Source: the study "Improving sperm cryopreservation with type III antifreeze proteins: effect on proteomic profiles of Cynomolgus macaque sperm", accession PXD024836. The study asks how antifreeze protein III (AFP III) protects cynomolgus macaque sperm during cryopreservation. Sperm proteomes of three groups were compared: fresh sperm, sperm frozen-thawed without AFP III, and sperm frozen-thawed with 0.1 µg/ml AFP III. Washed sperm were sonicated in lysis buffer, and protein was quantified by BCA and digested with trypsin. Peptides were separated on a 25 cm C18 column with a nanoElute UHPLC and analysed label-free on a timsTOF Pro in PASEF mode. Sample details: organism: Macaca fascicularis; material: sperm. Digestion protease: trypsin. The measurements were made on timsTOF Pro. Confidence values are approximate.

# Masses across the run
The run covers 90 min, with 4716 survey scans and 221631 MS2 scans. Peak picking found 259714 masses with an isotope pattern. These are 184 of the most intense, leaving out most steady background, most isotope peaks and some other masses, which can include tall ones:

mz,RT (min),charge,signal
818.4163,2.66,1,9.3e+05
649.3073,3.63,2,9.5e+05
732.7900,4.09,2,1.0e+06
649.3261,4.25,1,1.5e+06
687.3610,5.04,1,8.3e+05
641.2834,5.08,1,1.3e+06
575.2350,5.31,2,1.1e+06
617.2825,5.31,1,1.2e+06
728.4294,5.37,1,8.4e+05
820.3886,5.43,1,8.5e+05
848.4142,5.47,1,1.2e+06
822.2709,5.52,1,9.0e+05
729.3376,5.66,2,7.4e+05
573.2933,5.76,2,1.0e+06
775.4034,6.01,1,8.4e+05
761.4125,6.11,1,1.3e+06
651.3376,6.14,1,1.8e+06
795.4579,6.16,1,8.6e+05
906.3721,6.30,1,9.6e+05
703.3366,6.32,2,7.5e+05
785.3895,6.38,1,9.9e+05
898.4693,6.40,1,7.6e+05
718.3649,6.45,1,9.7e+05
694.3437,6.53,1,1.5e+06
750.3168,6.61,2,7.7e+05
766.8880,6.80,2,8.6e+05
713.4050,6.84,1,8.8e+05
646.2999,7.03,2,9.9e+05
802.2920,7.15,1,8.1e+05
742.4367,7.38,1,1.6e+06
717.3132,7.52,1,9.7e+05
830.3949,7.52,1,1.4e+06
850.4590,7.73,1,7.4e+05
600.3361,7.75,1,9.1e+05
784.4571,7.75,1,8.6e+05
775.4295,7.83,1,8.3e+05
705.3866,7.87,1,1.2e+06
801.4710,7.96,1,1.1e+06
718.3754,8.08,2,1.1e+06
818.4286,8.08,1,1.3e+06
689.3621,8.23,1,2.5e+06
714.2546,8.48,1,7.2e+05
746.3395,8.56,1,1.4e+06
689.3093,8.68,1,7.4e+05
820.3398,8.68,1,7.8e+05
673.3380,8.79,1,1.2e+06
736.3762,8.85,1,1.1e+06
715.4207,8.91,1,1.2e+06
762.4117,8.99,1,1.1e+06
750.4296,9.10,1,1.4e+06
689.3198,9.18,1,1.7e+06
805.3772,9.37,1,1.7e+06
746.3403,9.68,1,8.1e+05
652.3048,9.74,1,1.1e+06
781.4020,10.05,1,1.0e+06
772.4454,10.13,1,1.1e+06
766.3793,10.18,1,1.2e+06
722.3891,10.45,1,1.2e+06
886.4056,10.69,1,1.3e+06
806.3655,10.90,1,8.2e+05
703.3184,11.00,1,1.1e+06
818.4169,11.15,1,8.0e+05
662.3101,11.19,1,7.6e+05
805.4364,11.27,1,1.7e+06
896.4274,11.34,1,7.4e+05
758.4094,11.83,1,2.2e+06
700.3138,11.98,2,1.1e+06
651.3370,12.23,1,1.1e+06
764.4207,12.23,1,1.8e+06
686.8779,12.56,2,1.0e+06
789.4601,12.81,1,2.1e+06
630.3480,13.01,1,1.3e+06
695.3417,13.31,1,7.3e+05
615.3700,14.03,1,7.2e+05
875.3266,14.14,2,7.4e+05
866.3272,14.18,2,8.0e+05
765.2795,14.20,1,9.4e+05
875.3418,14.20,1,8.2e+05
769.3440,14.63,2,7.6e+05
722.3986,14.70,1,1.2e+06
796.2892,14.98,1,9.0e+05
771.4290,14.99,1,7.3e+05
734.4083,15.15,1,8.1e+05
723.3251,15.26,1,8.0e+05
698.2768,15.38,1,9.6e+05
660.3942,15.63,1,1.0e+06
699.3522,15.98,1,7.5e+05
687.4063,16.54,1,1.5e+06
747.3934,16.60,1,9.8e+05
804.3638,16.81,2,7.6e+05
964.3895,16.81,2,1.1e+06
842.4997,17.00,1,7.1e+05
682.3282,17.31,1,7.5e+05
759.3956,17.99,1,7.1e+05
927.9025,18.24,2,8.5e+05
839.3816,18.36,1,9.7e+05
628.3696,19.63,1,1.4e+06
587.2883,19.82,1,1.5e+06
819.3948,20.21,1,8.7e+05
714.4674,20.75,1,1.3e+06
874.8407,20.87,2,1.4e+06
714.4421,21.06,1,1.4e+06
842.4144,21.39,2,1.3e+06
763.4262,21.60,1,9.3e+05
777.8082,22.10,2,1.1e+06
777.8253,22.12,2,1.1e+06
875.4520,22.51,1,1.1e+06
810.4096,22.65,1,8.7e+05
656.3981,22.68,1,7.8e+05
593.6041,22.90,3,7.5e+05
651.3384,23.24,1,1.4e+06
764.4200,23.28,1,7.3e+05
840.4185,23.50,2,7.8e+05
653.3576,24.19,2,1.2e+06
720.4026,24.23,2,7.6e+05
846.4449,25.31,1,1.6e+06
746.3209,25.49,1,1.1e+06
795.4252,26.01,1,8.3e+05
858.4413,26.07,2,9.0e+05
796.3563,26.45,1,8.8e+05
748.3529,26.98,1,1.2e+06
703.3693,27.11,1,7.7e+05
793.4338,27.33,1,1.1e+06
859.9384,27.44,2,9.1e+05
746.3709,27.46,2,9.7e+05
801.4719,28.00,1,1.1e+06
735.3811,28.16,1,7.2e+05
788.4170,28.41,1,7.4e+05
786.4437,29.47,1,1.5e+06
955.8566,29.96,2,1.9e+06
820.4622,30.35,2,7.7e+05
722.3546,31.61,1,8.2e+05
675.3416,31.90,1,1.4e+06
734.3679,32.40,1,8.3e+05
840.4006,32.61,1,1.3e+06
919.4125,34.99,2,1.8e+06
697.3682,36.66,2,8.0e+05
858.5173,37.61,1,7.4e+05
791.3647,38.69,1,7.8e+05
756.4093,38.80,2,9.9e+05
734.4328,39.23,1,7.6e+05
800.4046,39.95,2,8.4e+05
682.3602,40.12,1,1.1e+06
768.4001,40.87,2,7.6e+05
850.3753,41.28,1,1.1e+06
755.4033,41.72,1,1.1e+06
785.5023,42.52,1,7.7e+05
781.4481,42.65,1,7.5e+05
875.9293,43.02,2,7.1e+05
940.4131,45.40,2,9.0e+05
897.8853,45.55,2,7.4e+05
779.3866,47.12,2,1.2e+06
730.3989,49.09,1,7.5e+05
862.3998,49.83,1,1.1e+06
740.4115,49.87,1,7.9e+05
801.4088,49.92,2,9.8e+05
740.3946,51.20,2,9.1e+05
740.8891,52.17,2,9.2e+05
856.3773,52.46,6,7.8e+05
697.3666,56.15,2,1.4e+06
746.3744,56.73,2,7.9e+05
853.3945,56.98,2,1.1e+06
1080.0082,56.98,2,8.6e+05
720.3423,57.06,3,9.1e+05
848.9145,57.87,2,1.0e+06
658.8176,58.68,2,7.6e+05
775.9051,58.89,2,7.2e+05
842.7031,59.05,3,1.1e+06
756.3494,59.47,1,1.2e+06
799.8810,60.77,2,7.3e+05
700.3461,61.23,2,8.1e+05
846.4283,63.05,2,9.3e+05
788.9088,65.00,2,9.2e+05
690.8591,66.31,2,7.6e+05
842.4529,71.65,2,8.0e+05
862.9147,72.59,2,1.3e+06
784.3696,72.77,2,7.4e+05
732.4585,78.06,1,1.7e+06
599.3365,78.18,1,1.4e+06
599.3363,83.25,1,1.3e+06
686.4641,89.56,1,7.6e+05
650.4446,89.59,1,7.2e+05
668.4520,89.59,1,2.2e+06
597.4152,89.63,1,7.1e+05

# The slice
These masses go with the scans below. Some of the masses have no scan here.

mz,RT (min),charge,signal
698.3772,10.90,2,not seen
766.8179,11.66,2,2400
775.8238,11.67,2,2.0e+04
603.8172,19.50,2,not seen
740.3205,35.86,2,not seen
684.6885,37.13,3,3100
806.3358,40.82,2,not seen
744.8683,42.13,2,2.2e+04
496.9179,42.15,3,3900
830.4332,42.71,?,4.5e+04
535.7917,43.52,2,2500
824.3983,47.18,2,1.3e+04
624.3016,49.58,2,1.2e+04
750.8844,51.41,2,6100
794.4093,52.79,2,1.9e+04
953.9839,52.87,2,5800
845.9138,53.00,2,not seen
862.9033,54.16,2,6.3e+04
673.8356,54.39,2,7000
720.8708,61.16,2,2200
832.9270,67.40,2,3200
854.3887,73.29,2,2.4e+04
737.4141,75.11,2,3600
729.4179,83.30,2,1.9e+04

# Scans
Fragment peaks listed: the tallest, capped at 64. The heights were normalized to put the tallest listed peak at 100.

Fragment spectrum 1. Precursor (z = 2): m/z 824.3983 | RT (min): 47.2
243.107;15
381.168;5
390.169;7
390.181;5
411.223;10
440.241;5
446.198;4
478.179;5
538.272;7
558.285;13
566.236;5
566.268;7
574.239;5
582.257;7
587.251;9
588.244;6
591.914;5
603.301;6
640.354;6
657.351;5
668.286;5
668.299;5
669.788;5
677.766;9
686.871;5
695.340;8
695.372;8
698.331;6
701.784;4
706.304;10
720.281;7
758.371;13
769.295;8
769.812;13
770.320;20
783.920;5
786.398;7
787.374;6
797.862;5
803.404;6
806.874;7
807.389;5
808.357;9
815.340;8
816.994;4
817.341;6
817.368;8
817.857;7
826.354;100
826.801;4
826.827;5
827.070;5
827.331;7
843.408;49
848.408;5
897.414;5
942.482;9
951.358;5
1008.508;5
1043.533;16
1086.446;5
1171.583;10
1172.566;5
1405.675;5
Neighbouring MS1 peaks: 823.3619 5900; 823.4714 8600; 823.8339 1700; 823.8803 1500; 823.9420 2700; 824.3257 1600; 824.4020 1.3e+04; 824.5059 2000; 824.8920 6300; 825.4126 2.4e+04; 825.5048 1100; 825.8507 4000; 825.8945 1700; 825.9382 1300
Best match: NQFSQTVGEVFYTK (0.99)
Ion assignments:
243.107,b2
390.181,b3
411.223,y3
558.285,y4
587.251,b5-18
588.244,b5-17
657.351,y5
706.304,b6
758.371,y13-18(2+)
786.398,y6
787.374,b7-18
843.408,y7
942.482,y8
1043.533,y9
1171.583,y10
1405.675,y12

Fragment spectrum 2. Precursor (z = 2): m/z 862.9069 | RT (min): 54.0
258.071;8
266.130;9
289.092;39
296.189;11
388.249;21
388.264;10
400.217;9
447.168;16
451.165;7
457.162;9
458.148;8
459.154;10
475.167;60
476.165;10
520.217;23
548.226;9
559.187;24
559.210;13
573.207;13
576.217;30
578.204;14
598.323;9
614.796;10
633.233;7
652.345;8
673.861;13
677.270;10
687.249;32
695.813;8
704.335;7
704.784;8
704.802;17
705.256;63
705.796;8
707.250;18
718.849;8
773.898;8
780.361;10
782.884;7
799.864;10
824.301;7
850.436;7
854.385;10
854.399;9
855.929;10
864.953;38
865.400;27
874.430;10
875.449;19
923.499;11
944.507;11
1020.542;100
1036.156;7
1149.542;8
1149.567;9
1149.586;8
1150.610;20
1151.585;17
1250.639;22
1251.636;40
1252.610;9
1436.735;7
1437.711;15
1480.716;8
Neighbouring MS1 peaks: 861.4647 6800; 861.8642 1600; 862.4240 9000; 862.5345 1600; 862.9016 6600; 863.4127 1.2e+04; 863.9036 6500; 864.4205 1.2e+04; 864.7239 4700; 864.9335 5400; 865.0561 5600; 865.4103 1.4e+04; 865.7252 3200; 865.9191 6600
Best match: C[Carbamidomethyl]QWTEPYC[Carbamidomethyl]VIAAVK (0.99)
Ion assignments:
289.092,b2
388.249,y4
447.168,a3
457.162,b3-18
458.148,b3-17
475.167,b3
520.217,int PYC[Carbamidomethyl]V
548.226,a4
559.187,b4-17
576.217,b4
687.249,b5-18
704.335,int PYC[Carbamidomethyl]VIA
705.256,b5
718.849,y12(2+)
782.884,y13(2+)
854.399,parent-17(2+)
923.499,y8
1020.542,y9
1149.586,y10
1250.639,y11

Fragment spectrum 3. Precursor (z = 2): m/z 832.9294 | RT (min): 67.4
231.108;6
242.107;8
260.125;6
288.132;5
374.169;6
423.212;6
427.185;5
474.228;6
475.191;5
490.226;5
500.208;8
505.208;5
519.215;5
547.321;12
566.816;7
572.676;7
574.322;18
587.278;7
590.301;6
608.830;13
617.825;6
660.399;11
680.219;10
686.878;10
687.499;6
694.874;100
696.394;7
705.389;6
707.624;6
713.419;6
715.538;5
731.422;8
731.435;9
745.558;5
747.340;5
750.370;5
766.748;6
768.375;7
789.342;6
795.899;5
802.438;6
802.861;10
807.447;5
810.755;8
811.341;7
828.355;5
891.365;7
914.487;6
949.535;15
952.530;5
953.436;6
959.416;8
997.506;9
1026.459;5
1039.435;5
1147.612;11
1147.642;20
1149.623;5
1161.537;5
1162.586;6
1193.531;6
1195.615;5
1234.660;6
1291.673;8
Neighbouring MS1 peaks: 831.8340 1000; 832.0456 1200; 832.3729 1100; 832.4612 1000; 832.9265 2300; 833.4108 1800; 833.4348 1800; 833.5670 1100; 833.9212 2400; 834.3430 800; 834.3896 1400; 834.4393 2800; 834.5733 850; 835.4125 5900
Best match: EFPGSPTFAALTSIAR (0.99)
Ion assignments:
374.169,b3
500.208,b5-18
547.321,y5
574.322,y11(2+)
587.278,int PGSPTF
608.830,y12-18(2+)
660.399,y6
694.874,y14(2+)
713.419,y7-18
731.435,y7
949.535,y9
1147.642,y11
1234.660,y12

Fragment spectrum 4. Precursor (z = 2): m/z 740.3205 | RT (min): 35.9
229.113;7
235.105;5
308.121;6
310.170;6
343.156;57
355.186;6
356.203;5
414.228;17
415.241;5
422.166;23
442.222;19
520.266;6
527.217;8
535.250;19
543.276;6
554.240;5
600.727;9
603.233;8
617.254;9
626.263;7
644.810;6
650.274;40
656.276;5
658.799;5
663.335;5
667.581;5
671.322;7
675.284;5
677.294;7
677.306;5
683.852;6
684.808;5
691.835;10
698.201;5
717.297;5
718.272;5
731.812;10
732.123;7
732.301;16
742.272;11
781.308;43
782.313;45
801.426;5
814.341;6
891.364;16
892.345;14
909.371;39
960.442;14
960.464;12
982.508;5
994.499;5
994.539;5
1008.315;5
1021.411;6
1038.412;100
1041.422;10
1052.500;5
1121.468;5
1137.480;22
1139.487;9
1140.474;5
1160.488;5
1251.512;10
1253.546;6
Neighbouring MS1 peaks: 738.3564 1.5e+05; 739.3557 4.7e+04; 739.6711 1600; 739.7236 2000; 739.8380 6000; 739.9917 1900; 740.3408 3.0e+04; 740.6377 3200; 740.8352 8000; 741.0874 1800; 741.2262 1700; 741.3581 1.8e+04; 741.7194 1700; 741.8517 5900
Best match: DINVEQMDIDC[Carbamidomethyl]K (0.99)
Ion assignments:
229.113,b2
343.156,b3
414.228,a4
422.166,y3
442.222,b4
535.250,y4
554.240,b5-17
617.254,y10-18(2+)
626.263,y10(2+)
650.274,y5
731.812,parent-17(2+)
781.308,y6
891.364,y7-18
892.345,y7-17
909.371,y7
1038.412,y8
1137.480,y9
1251.512,y10

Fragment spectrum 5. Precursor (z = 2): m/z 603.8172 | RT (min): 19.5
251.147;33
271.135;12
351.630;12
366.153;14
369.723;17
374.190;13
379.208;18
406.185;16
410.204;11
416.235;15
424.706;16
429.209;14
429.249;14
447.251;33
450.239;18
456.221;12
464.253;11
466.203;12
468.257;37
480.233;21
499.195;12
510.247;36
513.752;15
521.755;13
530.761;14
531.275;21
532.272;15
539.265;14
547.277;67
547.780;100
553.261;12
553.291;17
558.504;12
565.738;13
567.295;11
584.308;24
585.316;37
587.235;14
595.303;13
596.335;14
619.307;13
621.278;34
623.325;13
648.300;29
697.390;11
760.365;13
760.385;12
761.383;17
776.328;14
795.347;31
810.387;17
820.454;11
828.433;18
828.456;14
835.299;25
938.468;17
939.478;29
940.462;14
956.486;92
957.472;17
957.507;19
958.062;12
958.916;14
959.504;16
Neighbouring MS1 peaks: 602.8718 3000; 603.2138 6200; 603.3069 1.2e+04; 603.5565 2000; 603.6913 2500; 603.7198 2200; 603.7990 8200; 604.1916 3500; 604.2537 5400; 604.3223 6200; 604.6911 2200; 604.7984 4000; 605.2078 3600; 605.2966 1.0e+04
Best match: IHQMLHQATK (0.99)
Ion assignments:
251.147,b2
379.208,b3
429.249,y4-18
447.251,y4
450.239,int LHQA
510.247,b4
521.755,b9-18(2+)
530.761,b9(2+)
547.277,y9(2+)
584.308,y5
595.303,parent-17(2+)
623.325,b5
697.390,y6
760.385,b6
828.433,y7
938.468,y8-18
956.486,y8

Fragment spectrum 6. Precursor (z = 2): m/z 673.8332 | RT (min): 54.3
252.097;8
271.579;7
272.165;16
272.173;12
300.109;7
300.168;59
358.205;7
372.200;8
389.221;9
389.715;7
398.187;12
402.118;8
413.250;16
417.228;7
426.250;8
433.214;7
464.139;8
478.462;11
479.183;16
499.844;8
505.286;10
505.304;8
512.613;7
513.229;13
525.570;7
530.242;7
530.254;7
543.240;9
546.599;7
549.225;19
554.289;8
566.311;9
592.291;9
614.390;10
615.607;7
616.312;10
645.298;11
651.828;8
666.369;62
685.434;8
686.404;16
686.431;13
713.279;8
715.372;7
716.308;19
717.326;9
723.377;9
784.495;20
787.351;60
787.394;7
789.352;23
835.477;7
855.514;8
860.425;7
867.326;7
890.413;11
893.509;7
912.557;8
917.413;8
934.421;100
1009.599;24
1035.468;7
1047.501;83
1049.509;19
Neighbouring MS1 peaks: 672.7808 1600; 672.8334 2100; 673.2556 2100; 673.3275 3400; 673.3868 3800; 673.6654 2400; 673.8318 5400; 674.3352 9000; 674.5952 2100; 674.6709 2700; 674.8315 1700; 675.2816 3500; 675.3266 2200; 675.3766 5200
Best match: LWLFAADN[Deamidated]GNPK (0.85)
Ion assignments:
272.173,a2
300.168,b2
358.205,y3
413.250,b3
513.229,y5-17
530.254,y5
716.308,y7
787.351,y8
934.421,y9
1047.501,y10

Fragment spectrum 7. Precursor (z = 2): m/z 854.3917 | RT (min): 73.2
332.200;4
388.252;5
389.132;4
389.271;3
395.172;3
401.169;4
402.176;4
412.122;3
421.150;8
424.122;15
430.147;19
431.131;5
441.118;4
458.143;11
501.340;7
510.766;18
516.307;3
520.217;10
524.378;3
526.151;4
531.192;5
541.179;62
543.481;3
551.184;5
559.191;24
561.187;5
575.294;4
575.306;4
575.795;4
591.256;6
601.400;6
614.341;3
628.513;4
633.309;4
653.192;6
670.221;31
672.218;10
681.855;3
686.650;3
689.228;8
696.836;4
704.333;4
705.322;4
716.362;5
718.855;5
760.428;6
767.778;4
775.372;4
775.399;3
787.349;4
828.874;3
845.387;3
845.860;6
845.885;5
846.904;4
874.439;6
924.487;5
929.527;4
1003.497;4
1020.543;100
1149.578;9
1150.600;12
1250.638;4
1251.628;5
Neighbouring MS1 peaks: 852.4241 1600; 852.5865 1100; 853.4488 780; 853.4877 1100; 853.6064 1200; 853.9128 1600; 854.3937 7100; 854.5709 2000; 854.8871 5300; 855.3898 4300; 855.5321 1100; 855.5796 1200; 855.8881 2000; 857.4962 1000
Against scan 2, the neutral mass is about 17.03 Da lighter. Shared peaks include that scan's y4, y9, y10, y11 and y12(2+). Moved by the same mass: scan 2's b3 to 458.143, b4 to 559.191.
Best match: C[Carbamidomethyl]Q[Ammonia-loss]WTEPYC[Carbamidomethyl]VIAAVK (0.90)
Ion assignments:
388.252,y4
421.150,int PYC[Carbamidomethyl]
430.147,a3
441.118,b3-17
458.143,b3
501.340,y5
510.766,y9(2+)
520.217,int PYC[Carbamidomethyl]V
541.179,b4-18
559.191,b4
575.306,y10(2+)
670.221,b5-18
704.333,int PYC[Carbamidomethyl]VIA
718.855,y12(2+)
760.428,y7
845.387,parent-18(2+)
845.885,parent-17(2+)
1020.543,y9
1149.578,y10
1250.638,y11

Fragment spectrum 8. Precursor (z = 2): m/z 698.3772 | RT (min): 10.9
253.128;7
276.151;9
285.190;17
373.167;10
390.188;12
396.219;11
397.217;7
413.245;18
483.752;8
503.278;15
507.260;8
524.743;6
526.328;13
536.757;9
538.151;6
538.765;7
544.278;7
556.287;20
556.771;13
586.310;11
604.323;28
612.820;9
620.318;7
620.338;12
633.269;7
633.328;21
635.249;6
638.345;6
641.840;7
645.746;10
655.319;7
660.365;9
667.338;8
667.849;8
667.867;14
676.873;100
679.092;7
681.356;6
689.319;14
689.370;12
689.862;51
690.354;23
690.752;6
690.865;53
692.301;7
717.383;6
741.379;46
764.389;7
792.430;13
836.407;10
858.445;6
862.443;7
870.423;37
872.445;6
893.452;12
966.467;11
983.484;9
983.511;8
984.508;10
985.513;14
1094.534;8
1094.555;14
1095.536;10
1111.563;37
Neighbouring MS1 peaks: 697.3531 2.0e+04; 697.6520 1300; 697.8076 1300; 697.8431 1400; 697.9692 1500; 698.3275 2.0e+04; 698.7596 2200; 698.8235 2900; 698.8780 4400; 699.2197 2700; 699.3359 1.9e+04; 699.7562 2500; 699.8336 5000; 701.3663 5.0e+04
Best match: LK[Carbamyl]QIEHTLNEK (0.70); else [Carbamyl]-LKQIEHTLNEK (0.20)
These differ only in where the modification sits.
Ion assignments, taking the likeliest candidate:
276.151,y2
285.190,b2
373.167,y3-17
390.188,y3
396.219,b3-17
413.245,b3
483.752,y8-17(2+)
503.278,y4
526.328,b4
556.287,y9(2+)
586.310,y5-18
604.323,y5
633.328,y10-17(2+)
638.345,b5-17
641.840,y10(2+)
689.370,parent-18(2+)
689.862,parent-17(2+)
741.379,y6
792.430,b6
870.423,y7
966.467,y8-17
983.511,y8
984.508,y8 isotope
1094.555,y9-17
1111.563,y9

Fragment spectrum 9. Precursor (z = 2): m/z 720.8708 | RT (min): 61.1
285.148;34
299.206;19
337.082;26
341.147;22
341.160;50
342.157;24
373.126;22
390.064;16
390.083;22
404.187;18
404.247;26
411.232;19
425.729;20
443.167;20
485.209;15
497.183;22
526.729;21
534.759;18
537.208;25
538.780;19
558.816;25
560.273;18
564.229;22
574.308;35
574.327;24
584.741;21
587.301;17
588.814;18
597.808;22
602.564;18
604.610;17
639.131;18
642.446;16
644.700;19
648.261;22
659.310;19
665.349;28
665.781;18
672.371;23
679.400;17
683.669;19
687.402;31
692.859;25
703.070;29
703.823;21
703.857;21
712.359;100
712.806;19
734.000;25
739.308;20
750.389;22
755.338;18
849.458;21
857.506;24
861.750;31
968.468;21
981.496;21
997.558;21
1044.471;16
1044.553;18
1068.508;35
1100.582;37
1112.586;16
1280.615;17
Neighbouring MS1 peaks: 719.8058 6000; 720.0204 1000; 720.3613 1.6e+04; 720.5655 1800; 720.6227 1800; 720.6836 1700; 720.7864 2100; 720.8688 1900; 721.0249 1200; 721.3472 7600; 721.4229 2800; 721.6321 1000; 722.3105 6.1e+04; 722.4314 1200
Best match: N[Ammonia-loss]PFGNAGLLLGEAGK (0.35); else NPFGN[Ammonia-loss]AGLLLGEAGK (0.05)
These differ only in where the modification sits.
Ion assignments, taking the likeliest candidate:
574.327,y6
672.371,y14(2+)
687.402,y7
712.359,parent-17(2+)
857.506,y9

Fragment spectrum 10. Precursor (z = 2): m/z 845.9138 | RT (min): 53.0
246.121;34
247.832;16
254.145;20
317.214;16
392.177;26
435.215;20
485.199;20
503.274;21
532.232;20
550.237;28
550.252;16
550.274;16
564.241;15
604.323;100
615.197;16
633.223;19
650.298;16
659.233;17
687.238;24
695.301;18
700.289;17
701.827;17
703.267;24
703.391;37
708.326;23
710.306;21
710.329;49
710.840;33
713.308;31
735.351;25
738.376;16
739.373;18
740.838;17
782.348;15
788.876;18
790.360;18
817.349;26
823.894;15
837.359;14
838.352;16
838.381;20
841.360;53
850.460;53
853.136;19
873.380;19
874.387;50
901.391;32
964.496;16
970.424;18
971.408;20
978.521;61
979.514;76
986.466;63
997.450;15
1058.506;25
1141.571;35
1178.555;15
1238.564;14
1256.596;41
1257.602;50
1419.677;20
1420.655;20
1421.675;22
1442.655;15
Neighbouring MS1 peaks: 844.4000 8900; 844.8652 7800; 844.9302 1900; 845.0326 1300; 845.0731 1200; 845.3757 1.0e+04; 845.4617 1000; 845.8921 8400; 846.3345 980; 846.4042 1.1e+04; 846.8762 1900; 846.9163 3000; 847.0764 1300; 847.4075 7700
Best match: GTIYDYQFVTEGIGK (0.99)
Ion assignments:
254.145,b3-18
317.214,y3
392.177,int IYD
435.215,b4
503.274,y5
532.232,b5-18
550.252,b5
604.323,y6
695.301,b6-18
701.827,y12-17(2+)
703.391,y7
710.329,y12(2+)
713.308,b6
841.360,b7
850.460,y8
970.424,b8-18
971.408,b8-17
978.521,y9
1141.571,y10
1256.596,y11
1257.602,y11 isotope
1419.677,y12

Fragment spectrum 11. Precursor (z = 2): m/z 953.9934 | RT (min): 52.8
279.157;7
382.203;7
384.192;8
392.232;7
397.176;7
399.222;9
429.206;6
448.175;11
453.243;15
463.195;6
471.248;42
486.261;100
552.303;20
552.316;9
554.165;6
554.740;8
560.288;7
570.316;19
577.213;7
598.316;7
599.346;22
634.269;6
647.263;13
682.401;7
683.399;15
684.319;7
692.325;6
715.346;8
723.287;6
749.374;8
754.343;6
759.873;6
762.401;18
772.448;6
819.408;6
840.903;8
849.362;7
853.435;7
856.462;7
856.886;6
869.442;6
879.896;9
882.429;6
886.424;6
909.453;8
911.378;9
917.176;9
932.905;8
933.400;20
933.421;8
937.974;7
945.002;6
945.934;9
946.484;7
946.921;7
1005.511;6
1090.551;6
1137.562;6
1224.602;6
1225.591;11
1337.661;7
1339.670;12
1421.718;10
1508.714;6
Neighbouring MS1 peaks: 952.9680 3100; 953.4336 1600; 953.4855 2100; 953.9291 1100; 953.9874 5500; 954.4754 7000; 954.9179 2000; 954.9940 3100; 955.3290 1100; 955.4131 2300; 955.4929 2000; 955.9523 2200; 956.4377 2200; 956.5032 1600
Best match: GLQTAVLSNNFYLPNQK (0.90)
Ion assignments:
382.203,b4-18
429.206,int LSNN
453.243,b5-18
471.248,b5
486.261,y4
552.303,b6-18
570.316,b6
599.346,y5
683.399,b7
762.401,y6
1137.562,y9
1337.661,y11
1421.718,b13

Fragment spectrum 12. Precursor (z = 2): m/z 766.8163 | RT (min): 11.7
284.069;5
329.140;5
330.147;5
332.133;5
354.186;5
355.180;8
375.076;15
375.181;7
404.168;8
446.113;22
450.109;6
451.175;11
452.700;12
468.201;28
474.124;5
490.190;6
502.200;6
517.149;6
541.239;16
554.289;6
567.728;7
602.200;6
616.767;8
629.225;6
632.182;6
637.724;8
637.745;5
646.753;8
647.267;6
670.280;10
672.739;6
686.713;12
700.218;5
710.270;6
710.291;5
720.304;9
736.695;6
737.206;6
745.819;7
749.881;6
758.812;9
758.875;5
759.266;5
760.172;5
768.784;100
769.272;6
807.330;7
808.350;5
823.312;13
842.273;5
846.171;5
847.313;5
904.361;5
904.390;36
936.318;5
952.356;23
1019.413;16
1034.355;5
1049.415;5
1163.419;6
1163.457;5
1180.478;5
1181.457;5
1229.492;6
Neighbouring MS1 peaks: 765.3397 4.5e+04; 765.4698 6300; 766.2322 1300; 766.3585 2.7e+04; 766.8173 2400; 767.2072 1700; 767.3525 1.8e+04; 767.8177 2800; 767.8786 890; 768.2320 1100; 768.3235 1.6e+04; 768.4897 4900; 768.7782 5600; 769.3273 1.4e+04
Best match: [Glu->pyro-Glu]-ELQDLEC[Carbamidomethyl]C[Carbamidomethyl]NNQK (0.40)
Ion assignments:
451.175,b4-17
468.201,b4
823.312,y6
952.356,y7
1163.457,y9-17
1180.478,y9

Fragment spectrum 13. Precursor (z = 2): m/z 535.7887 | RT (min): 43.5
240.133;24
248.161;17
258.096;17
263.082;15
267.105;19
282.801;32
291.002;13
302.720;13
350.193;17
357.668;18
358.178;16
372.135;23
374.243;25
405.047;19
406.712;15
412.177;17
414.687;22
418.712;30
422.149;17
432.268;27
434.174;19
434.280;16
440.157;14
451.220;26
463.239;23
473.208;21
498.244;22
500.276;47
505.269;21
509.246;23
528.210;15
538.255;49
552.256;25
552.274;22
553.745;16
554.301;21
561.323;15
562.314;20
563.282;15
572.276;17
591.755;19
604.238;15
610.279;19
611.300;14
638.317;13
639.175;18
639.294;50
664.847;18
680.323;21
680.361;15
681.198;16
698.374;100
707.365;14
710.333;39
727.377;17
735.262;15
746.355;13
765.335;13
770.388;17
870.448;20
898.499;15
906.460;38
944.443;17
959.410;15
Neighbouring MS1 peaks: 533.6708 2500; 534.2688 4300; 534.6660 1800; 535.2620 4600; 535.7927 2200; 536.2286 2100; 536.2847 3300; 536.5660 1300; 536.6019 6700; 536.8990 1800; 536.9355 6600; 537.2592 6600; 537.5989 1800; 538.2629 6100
Best match: ATSIHEAITK (0.99)
Ion assignments:
248.161,y2
500.276,y9(2+)
561.323,y5
680.361,y6-18
698.374,y6
710.333,b7
898.499,y8
906.460,b9-18

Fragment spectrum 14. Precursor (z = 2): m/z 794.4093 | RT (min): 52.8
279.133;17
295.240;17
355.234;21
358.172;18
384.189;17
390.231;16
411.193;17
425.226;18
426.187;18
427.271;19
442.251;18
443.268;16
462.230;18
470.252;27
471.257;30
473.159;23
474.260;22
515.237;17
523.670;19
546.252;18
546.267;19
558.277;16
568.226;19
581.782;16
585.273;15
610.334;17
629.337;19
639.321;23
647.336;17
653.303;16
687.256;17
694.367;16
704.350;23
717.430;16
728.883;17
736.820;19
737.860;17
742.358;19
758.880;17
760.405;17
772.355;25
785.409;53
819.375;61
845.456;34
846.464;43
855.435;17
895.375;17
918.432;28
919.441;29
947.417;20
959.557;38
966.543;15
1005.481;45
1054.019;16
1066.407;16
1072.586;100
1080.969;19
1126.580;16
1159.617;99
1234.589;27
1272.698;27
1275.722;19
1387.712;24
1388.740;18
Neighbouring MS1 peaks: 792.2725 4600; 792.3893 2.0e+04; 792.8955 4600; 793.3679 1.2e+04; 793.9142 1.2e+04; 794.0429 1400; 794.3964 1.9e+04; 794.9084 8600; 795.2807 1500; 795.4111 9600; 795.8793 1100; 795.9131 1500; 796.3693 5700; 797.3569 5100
Best match: ILGADISVDLEETGR (0.99)
Ion assignments:
355.234,b4
462.230,y4
470.252,b5
704.350,y6
737.860,y14(2+)
785.409,parent-18(2+)
819.375,y7
918.432,y8
919.441,y8 isotope
1005.481,y9
1126.580,b11
Likely co-fragmented peptide: AQDLSNLENTVAALK (2+, m/z 793.91): b5 515.237, y10 1072.586, y11 1159.617, y12 1272.698

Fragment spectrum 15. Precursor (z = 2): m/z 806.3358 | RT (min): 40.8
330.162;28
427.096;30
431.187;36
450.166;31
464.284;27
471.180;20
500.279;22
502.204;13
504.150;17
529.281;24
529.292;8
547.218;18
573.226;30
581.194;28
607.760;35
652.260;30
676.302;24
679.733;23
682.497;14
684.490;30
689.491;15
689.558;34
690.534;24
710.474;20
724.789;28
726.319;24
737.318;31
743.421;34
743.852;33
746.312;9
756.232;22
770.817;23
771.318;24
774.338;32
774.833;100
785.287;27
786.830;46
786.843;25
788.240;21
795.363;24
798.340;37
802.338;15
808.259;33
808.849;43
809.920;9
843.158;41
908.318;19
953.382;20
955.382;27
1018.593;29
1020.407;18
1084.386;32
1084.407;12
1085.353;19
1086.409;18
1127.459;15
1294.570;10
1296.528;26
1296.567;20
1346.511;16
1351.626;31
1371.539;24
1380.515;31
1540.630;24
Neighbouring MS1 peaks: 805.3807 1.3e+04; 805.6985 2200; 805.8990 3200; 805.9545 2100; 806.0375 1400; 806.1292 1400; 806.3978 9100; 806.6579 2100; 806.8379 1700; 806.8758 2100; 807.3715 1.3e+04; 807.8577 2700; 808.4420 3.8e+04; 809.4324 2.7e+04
Best match: APM[Oxidation]VIMDWEEC[Carbamidomethyl]SK (0.90)
Ion assignments:
464.284,b5-64
652.260,y5
770.817,y12(2+)
771.318,y12(2+) isotope
774.338,b7
953.382,y7
1084.407,y8
1296.567,y10
1540.630,y12

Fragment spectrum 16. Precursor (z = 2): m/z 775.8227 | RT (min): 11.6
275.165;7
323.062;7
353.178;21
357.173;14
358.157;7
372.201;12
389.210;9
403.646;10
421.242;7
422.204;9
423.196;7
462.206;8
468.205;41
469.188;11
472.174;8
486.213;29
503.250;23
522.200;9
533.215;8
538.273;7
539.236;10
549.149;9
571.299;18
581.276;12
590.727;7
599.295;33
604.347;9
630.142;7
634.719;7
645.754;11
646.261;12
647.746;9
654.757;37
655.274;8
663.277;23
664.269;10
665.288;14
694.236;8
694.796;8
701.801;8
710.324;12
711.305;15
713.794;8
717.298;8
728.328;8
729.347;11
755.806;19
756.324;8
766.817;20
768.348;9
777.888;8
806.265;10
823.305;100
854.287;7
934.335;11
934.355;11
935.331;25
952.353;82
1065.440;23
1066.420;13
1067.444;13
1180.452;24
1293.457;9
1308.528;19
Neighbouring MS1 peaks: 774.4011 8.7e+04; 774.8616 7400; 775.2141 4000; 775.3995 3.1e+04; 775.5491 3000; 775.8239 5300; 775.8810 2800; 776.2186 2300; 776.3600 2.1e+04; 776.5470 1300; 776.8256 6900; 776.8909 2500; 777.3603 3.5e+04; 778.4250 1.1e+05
Best match: ELQDLEC[Carbamidomethyl]C[Carbamidomethyl]NNQK (0.99)
Ion assignments:
275.165,y2
353.178,b3-18
357.173,int LQD
358.157,int DLE
389.210,y3
403.646,y6-17(2+)
468.205,b4-18
469.188,b4-17
486.213,b4
503.250,y4
533.215,y8(2+)
549.149,int C[Carbamidomethyl]C[Carbamidomethyl]NN
571.299,a5
581.276,b5-18
590.727,y9(2+)
599.295,b5
645.754,y10-18(2+)
646.261,y5-17
654.757,y10(2+)
663.277,y5
710.324,b6-18
711.305,y11(2+)
728.328,b6
766.817,parent-18(2+)
823.305,y6
934.355,y7-18
935.331,y7-17
952.353,y7
1065.440,y8
1180.452,y9
1308.528,y10

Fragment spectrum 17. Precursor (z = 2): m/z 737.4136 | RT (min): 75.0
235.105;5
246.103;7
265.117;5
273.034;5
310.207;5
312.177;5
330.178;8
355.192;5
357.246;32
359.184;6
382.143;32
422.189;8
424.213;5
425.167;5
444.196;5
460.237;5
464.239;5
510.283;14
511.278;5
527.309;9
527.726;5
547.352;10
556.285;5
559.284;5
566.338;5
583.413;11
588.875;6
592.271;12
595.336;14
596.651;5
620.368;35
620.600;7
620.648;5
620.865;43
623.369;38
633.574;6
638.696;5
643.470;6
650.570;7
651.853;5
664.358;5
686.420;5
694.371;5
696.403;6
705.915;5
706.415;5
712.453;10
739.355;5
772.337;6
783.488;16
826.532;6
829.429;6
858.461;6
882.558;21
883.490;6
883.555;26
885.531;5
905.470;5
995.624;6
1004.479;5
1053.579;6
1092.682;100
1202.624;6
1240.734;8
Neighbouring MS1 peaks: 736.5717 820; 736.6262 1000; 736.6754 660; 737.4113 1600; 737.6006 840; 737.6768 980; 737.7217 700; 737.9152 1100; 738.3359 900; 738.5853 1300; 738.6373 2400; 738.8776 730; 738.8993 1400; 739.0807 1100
Best match: SFM[Oxidation]PIVAELIPLK (0.99)
Ion assignments:
235.105,b2
310.207,int PIV
357.246,y3
382.143,b3
510.283,int PIVAE
583.413,y5
592.271,b5
620.368,y11(2+)
620.865,y11(2+) isotope
623.369,int PIVAEL
712.453,y6
783.488,y7
882.558,y8
1092.682,y10

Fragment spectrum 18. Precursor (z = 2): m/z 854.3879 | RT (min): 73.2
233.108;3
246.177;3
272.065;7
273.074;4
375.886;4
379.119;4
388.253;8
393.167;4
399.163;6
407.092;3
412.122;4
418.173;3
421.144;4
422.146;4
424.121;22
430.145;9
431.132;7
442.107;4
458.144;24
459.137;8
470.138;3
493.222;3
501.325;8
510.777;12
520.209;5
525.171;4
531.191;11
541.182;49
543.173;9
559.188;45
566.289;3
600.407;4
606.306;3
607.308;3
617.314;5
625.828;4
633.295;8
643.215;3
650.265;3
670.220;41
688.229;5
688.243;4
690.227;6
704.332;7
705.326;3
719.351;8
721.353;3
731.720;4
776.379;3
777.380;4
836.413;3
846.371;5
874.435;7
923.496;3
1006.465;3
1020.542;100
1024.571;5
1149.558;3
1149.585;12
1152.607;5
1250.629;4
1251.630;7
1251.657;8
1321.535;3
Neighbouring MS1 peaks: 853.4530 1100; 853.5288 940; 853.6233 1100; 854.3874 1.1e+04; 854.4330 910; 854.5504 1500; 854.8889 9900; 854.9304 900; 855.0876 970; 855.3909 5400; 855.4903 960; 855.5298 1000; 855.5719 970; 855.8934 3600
The same precursor as scan 7 and at about the same time. Recurring here: scan 7's b3, b4, y4, y9, y9(2+), y10 and y11.
Best match: C[Carbamidomethyl]Q[Ammonia-loss]WTEPYC[Carbamidomethyl]VIAAVK (0.75)
Ion assignments:
246.177,y2
272.065,b2
388.253,y4
399.163,int Q[Ammonia-loss]WT
430.145,a3
458.144,b3
501.325,y5
510.777,y9(2+)
541.182,b4-18
559.188,b4
566.289,y10-18(2+)
600.407,y6
617.314,y11-17(2+)
625.828,y11(2+)
633.295,int PYC[Carbamidomethyl]VI
670.220,b5-18
688.243,b5
704.332,int PYC[Carbamidomethyl]VIA
923.496,y8
1020.542,y9
1149.585,y10
1250.629,y11
1251.630,y11 isotope

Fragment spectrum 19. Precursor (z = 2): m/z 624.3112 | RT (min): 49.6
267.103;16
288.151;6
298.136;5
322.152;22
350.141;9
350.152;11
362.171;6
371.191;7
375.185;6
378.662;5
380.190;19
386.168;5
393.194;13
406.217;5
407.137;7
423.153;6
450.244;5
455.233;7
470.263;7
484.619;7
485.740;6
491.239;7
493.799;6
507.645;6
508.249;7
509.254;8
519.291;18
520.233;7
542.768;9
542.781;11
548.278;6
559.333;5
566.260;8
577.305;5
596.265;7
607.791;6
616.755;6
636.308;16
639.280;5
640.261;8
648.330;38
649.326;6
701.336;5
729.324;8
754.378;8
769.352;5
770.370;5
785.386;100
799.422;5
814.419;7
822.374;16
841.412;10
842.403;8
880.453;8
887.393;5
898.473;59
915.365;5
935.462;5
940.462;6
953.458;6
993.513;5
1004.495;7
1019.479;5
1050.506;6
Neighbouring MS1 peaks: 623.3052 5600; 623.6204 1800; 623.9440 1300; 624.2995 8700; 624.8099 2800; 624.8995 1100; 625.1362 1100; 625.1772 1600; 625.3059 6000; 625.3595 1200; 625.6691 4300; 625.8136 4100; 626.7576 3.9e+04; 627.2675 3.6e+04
Best match: YWLHELQMK (0.99)
Ion assignments:
322.152,a2
350.152,b2
371.191,int ELQ
380.190,int LHE
393.194,y6(2+)
406.217,y3
485.740,b7(2+)
508.249,int HELQ
519.291,y4
542.781,y8(2+)
648.330,y5
701.336,a5
729.324,b5
785.386,y6
814.419,a6
842.403,b6
880.453,y7-18
898.473,y7
953.458,b7-17

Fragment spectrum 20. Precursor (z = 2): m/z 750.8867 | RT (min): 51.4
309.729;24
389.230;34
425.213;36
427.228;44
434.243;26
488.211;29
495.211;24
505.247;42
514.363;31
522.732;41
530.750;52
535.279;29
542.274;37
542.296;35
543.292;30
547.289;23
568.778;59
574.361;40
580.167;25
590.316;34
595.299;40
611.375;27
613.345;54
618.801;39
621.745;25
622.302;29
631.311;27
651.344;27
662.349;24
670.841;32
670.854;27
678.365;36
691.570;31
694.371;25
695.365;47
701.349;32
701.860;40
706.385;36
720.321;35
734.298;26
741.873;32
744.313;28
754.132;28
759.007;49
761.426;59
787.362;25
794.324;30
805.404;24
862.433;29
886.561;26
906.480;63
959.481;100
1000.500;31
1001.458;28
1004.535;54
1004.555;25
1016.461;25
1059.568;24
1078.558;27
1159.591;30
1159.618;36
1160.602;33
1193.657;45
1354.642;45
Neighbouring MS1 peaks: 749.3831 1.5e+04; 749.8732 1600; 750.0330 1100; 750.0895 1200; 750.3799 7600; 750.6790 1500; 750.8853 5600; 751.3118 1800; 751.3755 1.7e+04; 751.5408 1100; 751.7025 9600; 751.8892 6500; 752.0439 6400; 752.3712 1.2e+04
Best match: VGGGATVHQVTEAFK (0.70)
Ion assignments:
425.213,b6-18
542.296,b7
568.778,b12(2+)
595.299,y5
694.371,y6
701.349,y14(2+)
741.873,parent-18(2+)
805.404,y7-17
906.480,b10
959.481,y8
1159.618,y10
1354.642,b14

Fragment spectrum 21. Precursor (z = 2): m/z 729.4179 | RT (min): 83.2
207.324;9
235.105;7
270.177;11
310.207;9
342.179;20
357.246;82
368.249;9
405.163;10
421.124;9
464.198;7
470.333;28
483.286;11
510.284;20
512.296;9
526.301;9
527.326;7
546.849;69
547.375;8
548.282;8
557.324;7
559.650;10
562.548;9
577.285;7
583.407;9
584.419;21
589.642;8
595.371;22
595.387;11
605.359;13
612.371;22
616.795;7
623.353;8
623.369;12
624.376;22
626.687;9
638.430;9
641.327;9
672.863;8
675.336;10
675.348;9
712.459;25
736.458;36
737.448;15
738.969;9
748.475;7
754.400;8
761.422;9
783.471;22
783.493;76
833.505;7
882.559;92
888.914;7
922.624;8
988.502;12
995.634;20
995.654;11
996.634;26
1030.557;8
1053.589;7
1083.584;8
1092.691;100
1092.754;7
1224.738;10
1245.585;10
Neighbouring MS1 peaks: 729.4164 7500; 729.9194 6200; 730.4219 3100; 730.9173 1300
Compared with scan 17, this peptide measures about 15.99 Da lighter. Recurring here: scan 17's b2, y3, y5, y6, y7, y8 and y10. Moved by the same mass, divided by the ion's charge: that scan's y11(2+) to 612.371.
Best match: SFMPIVAELIPLK (0.99)
Ion assignments:
235.105,b2
342.179,int MPI
357.246,y3
470.333,y4
510.284,int PIVAE
546.849,y10(2+)
583.407,y5
612.371,y11(2+)
623.369,int PIVAEL
675.348,b6
712.459,y6
783.493,y7
882.559,y8
988.502,b9
995.654,y9
1083.584,b10-18
1092.691,y10

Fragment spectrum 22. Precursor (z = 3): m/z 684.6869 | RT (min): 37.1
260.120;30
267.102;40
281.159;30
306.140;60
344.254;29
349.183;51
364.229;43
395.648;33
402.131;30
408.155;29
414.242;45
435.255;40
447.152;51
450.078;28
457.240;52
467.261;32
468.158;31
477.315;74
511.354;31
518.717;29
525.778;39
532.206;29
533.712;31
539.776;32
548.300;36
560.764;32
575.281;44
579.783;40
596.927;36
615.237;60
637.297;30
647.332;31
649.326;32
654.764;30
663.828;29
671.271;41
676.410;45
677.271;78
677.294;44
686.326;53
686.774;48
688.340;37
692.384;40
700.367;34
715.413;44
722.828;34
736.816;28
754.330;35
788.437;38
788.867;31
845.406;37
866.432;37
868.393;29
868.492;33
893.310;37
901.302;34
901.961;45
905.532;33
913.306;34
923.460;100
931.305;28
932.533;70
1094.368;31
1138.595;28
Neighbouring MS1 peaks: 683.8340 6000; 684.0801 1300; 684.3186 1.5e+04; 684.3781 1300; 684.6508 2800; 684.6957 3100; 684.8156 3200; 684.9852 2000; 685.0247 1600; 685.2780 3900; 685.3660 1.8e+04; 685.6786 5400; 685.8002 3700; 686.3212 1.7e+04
Best match: LHILAQQQYEQLTHAMK (0.90)
Ion assignments:
349.183,y3
364.229,b3
477.315,b4
539.776,b9-17(2+)
548.300,b9(2+)
560.764,y9(2+)
676.410,b6
700.367,y6
932.533,b8

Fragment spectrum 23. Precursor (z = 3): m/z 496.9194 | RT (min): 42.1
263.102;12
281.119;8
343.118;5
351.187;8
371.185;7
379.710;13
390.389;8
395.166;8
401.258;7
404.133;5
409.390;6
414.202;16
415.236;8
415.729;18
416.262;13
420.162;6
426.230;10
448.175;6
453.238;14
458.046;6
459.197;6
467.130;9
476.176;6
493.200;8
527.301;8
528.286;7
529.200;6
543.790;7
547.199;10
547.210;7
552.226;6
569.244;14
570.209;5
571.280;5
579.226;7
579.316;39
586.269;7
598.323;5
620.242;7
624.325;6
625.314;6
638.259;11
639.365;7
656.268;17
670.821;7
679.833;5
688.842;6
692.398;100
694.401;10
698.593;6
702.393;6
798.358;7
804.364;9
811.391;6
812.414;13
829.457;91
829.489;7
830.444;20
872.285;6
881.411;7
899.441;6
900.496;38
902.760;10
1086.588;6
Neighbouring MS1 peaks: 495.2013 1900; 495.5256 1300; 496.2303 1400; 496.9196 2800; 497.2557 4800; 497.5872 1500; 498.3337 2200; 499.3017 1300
Best match: LSSDWAHLYLQR (0.99)
Ion assignments:
415.236,y6(2+)
416.262,y3
476.176,int SSDW
543.790,y8(2+)
579.316,y4
679.833,y11-17(2+)
692.398,y5
829.457,y6
900.496,y7
1086.588,y8

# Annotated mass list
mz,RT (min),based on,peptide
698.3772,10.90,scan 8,LK[Carbamyl]QIEHTLNEK (site uncertain)
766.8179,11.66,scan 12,[Glu->pyro-Glu]-ELQDLEC[Carbamidomethyl]C[Carbamidomethyl]NNQK (only a guess)
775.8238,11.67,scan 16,ELQDLEC[Carbamidomethyl]C[Carbamidomethyl]NNQK
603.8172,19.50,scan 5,IHQMLHQATK
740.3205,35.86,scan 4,DINVEQMDIDC[Carbamidomethyl]K
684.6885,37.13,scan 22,LHILAQQQYEQLTHAMK
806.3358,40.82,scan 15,APM[Oxidation]VIMDWEEC[Carbamidomethyl]SK
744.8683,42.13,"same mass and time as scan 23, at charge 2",LSSDWAHLYLQR
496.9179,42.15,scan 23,LSSDWAHLYLQR
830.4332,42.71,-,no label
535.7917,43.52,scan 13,ATSIHEAITK
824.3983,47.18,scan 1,NQFSQTVGEVFYTK
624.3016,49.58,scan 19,YWLHELQMK
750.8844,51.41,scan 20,VGGGATVHQVTEAFK (uncertain)
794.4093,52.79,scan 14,ILGADISVDLEETGR
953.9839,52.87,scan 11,GLQTAVLSNNFYLPNQK
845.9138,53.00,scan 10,GTIYDYQFVTEGIGK
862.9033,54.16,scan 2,C[Carbamidomethyl]QWTEPYC[Carbamidomethyl]VIAAVK
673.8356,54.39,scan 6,LWLFAADN[Deamidated]GNPK
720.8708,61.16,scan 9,N[Ammonia-loss]PFGNAGLLLGEAGK (only a guess)
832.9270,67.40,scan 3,EFPGSPTFAALTSIAR
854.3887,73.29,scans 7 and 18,C[Carbamidomethyl]Q[Ammonia-loss]WTEPYC[Carbamidomethyl]VIAAVK
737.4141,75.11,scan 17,SFM[Oxidation]PIVAELIPLK
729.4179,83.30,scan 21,SFMPIVAELIPLK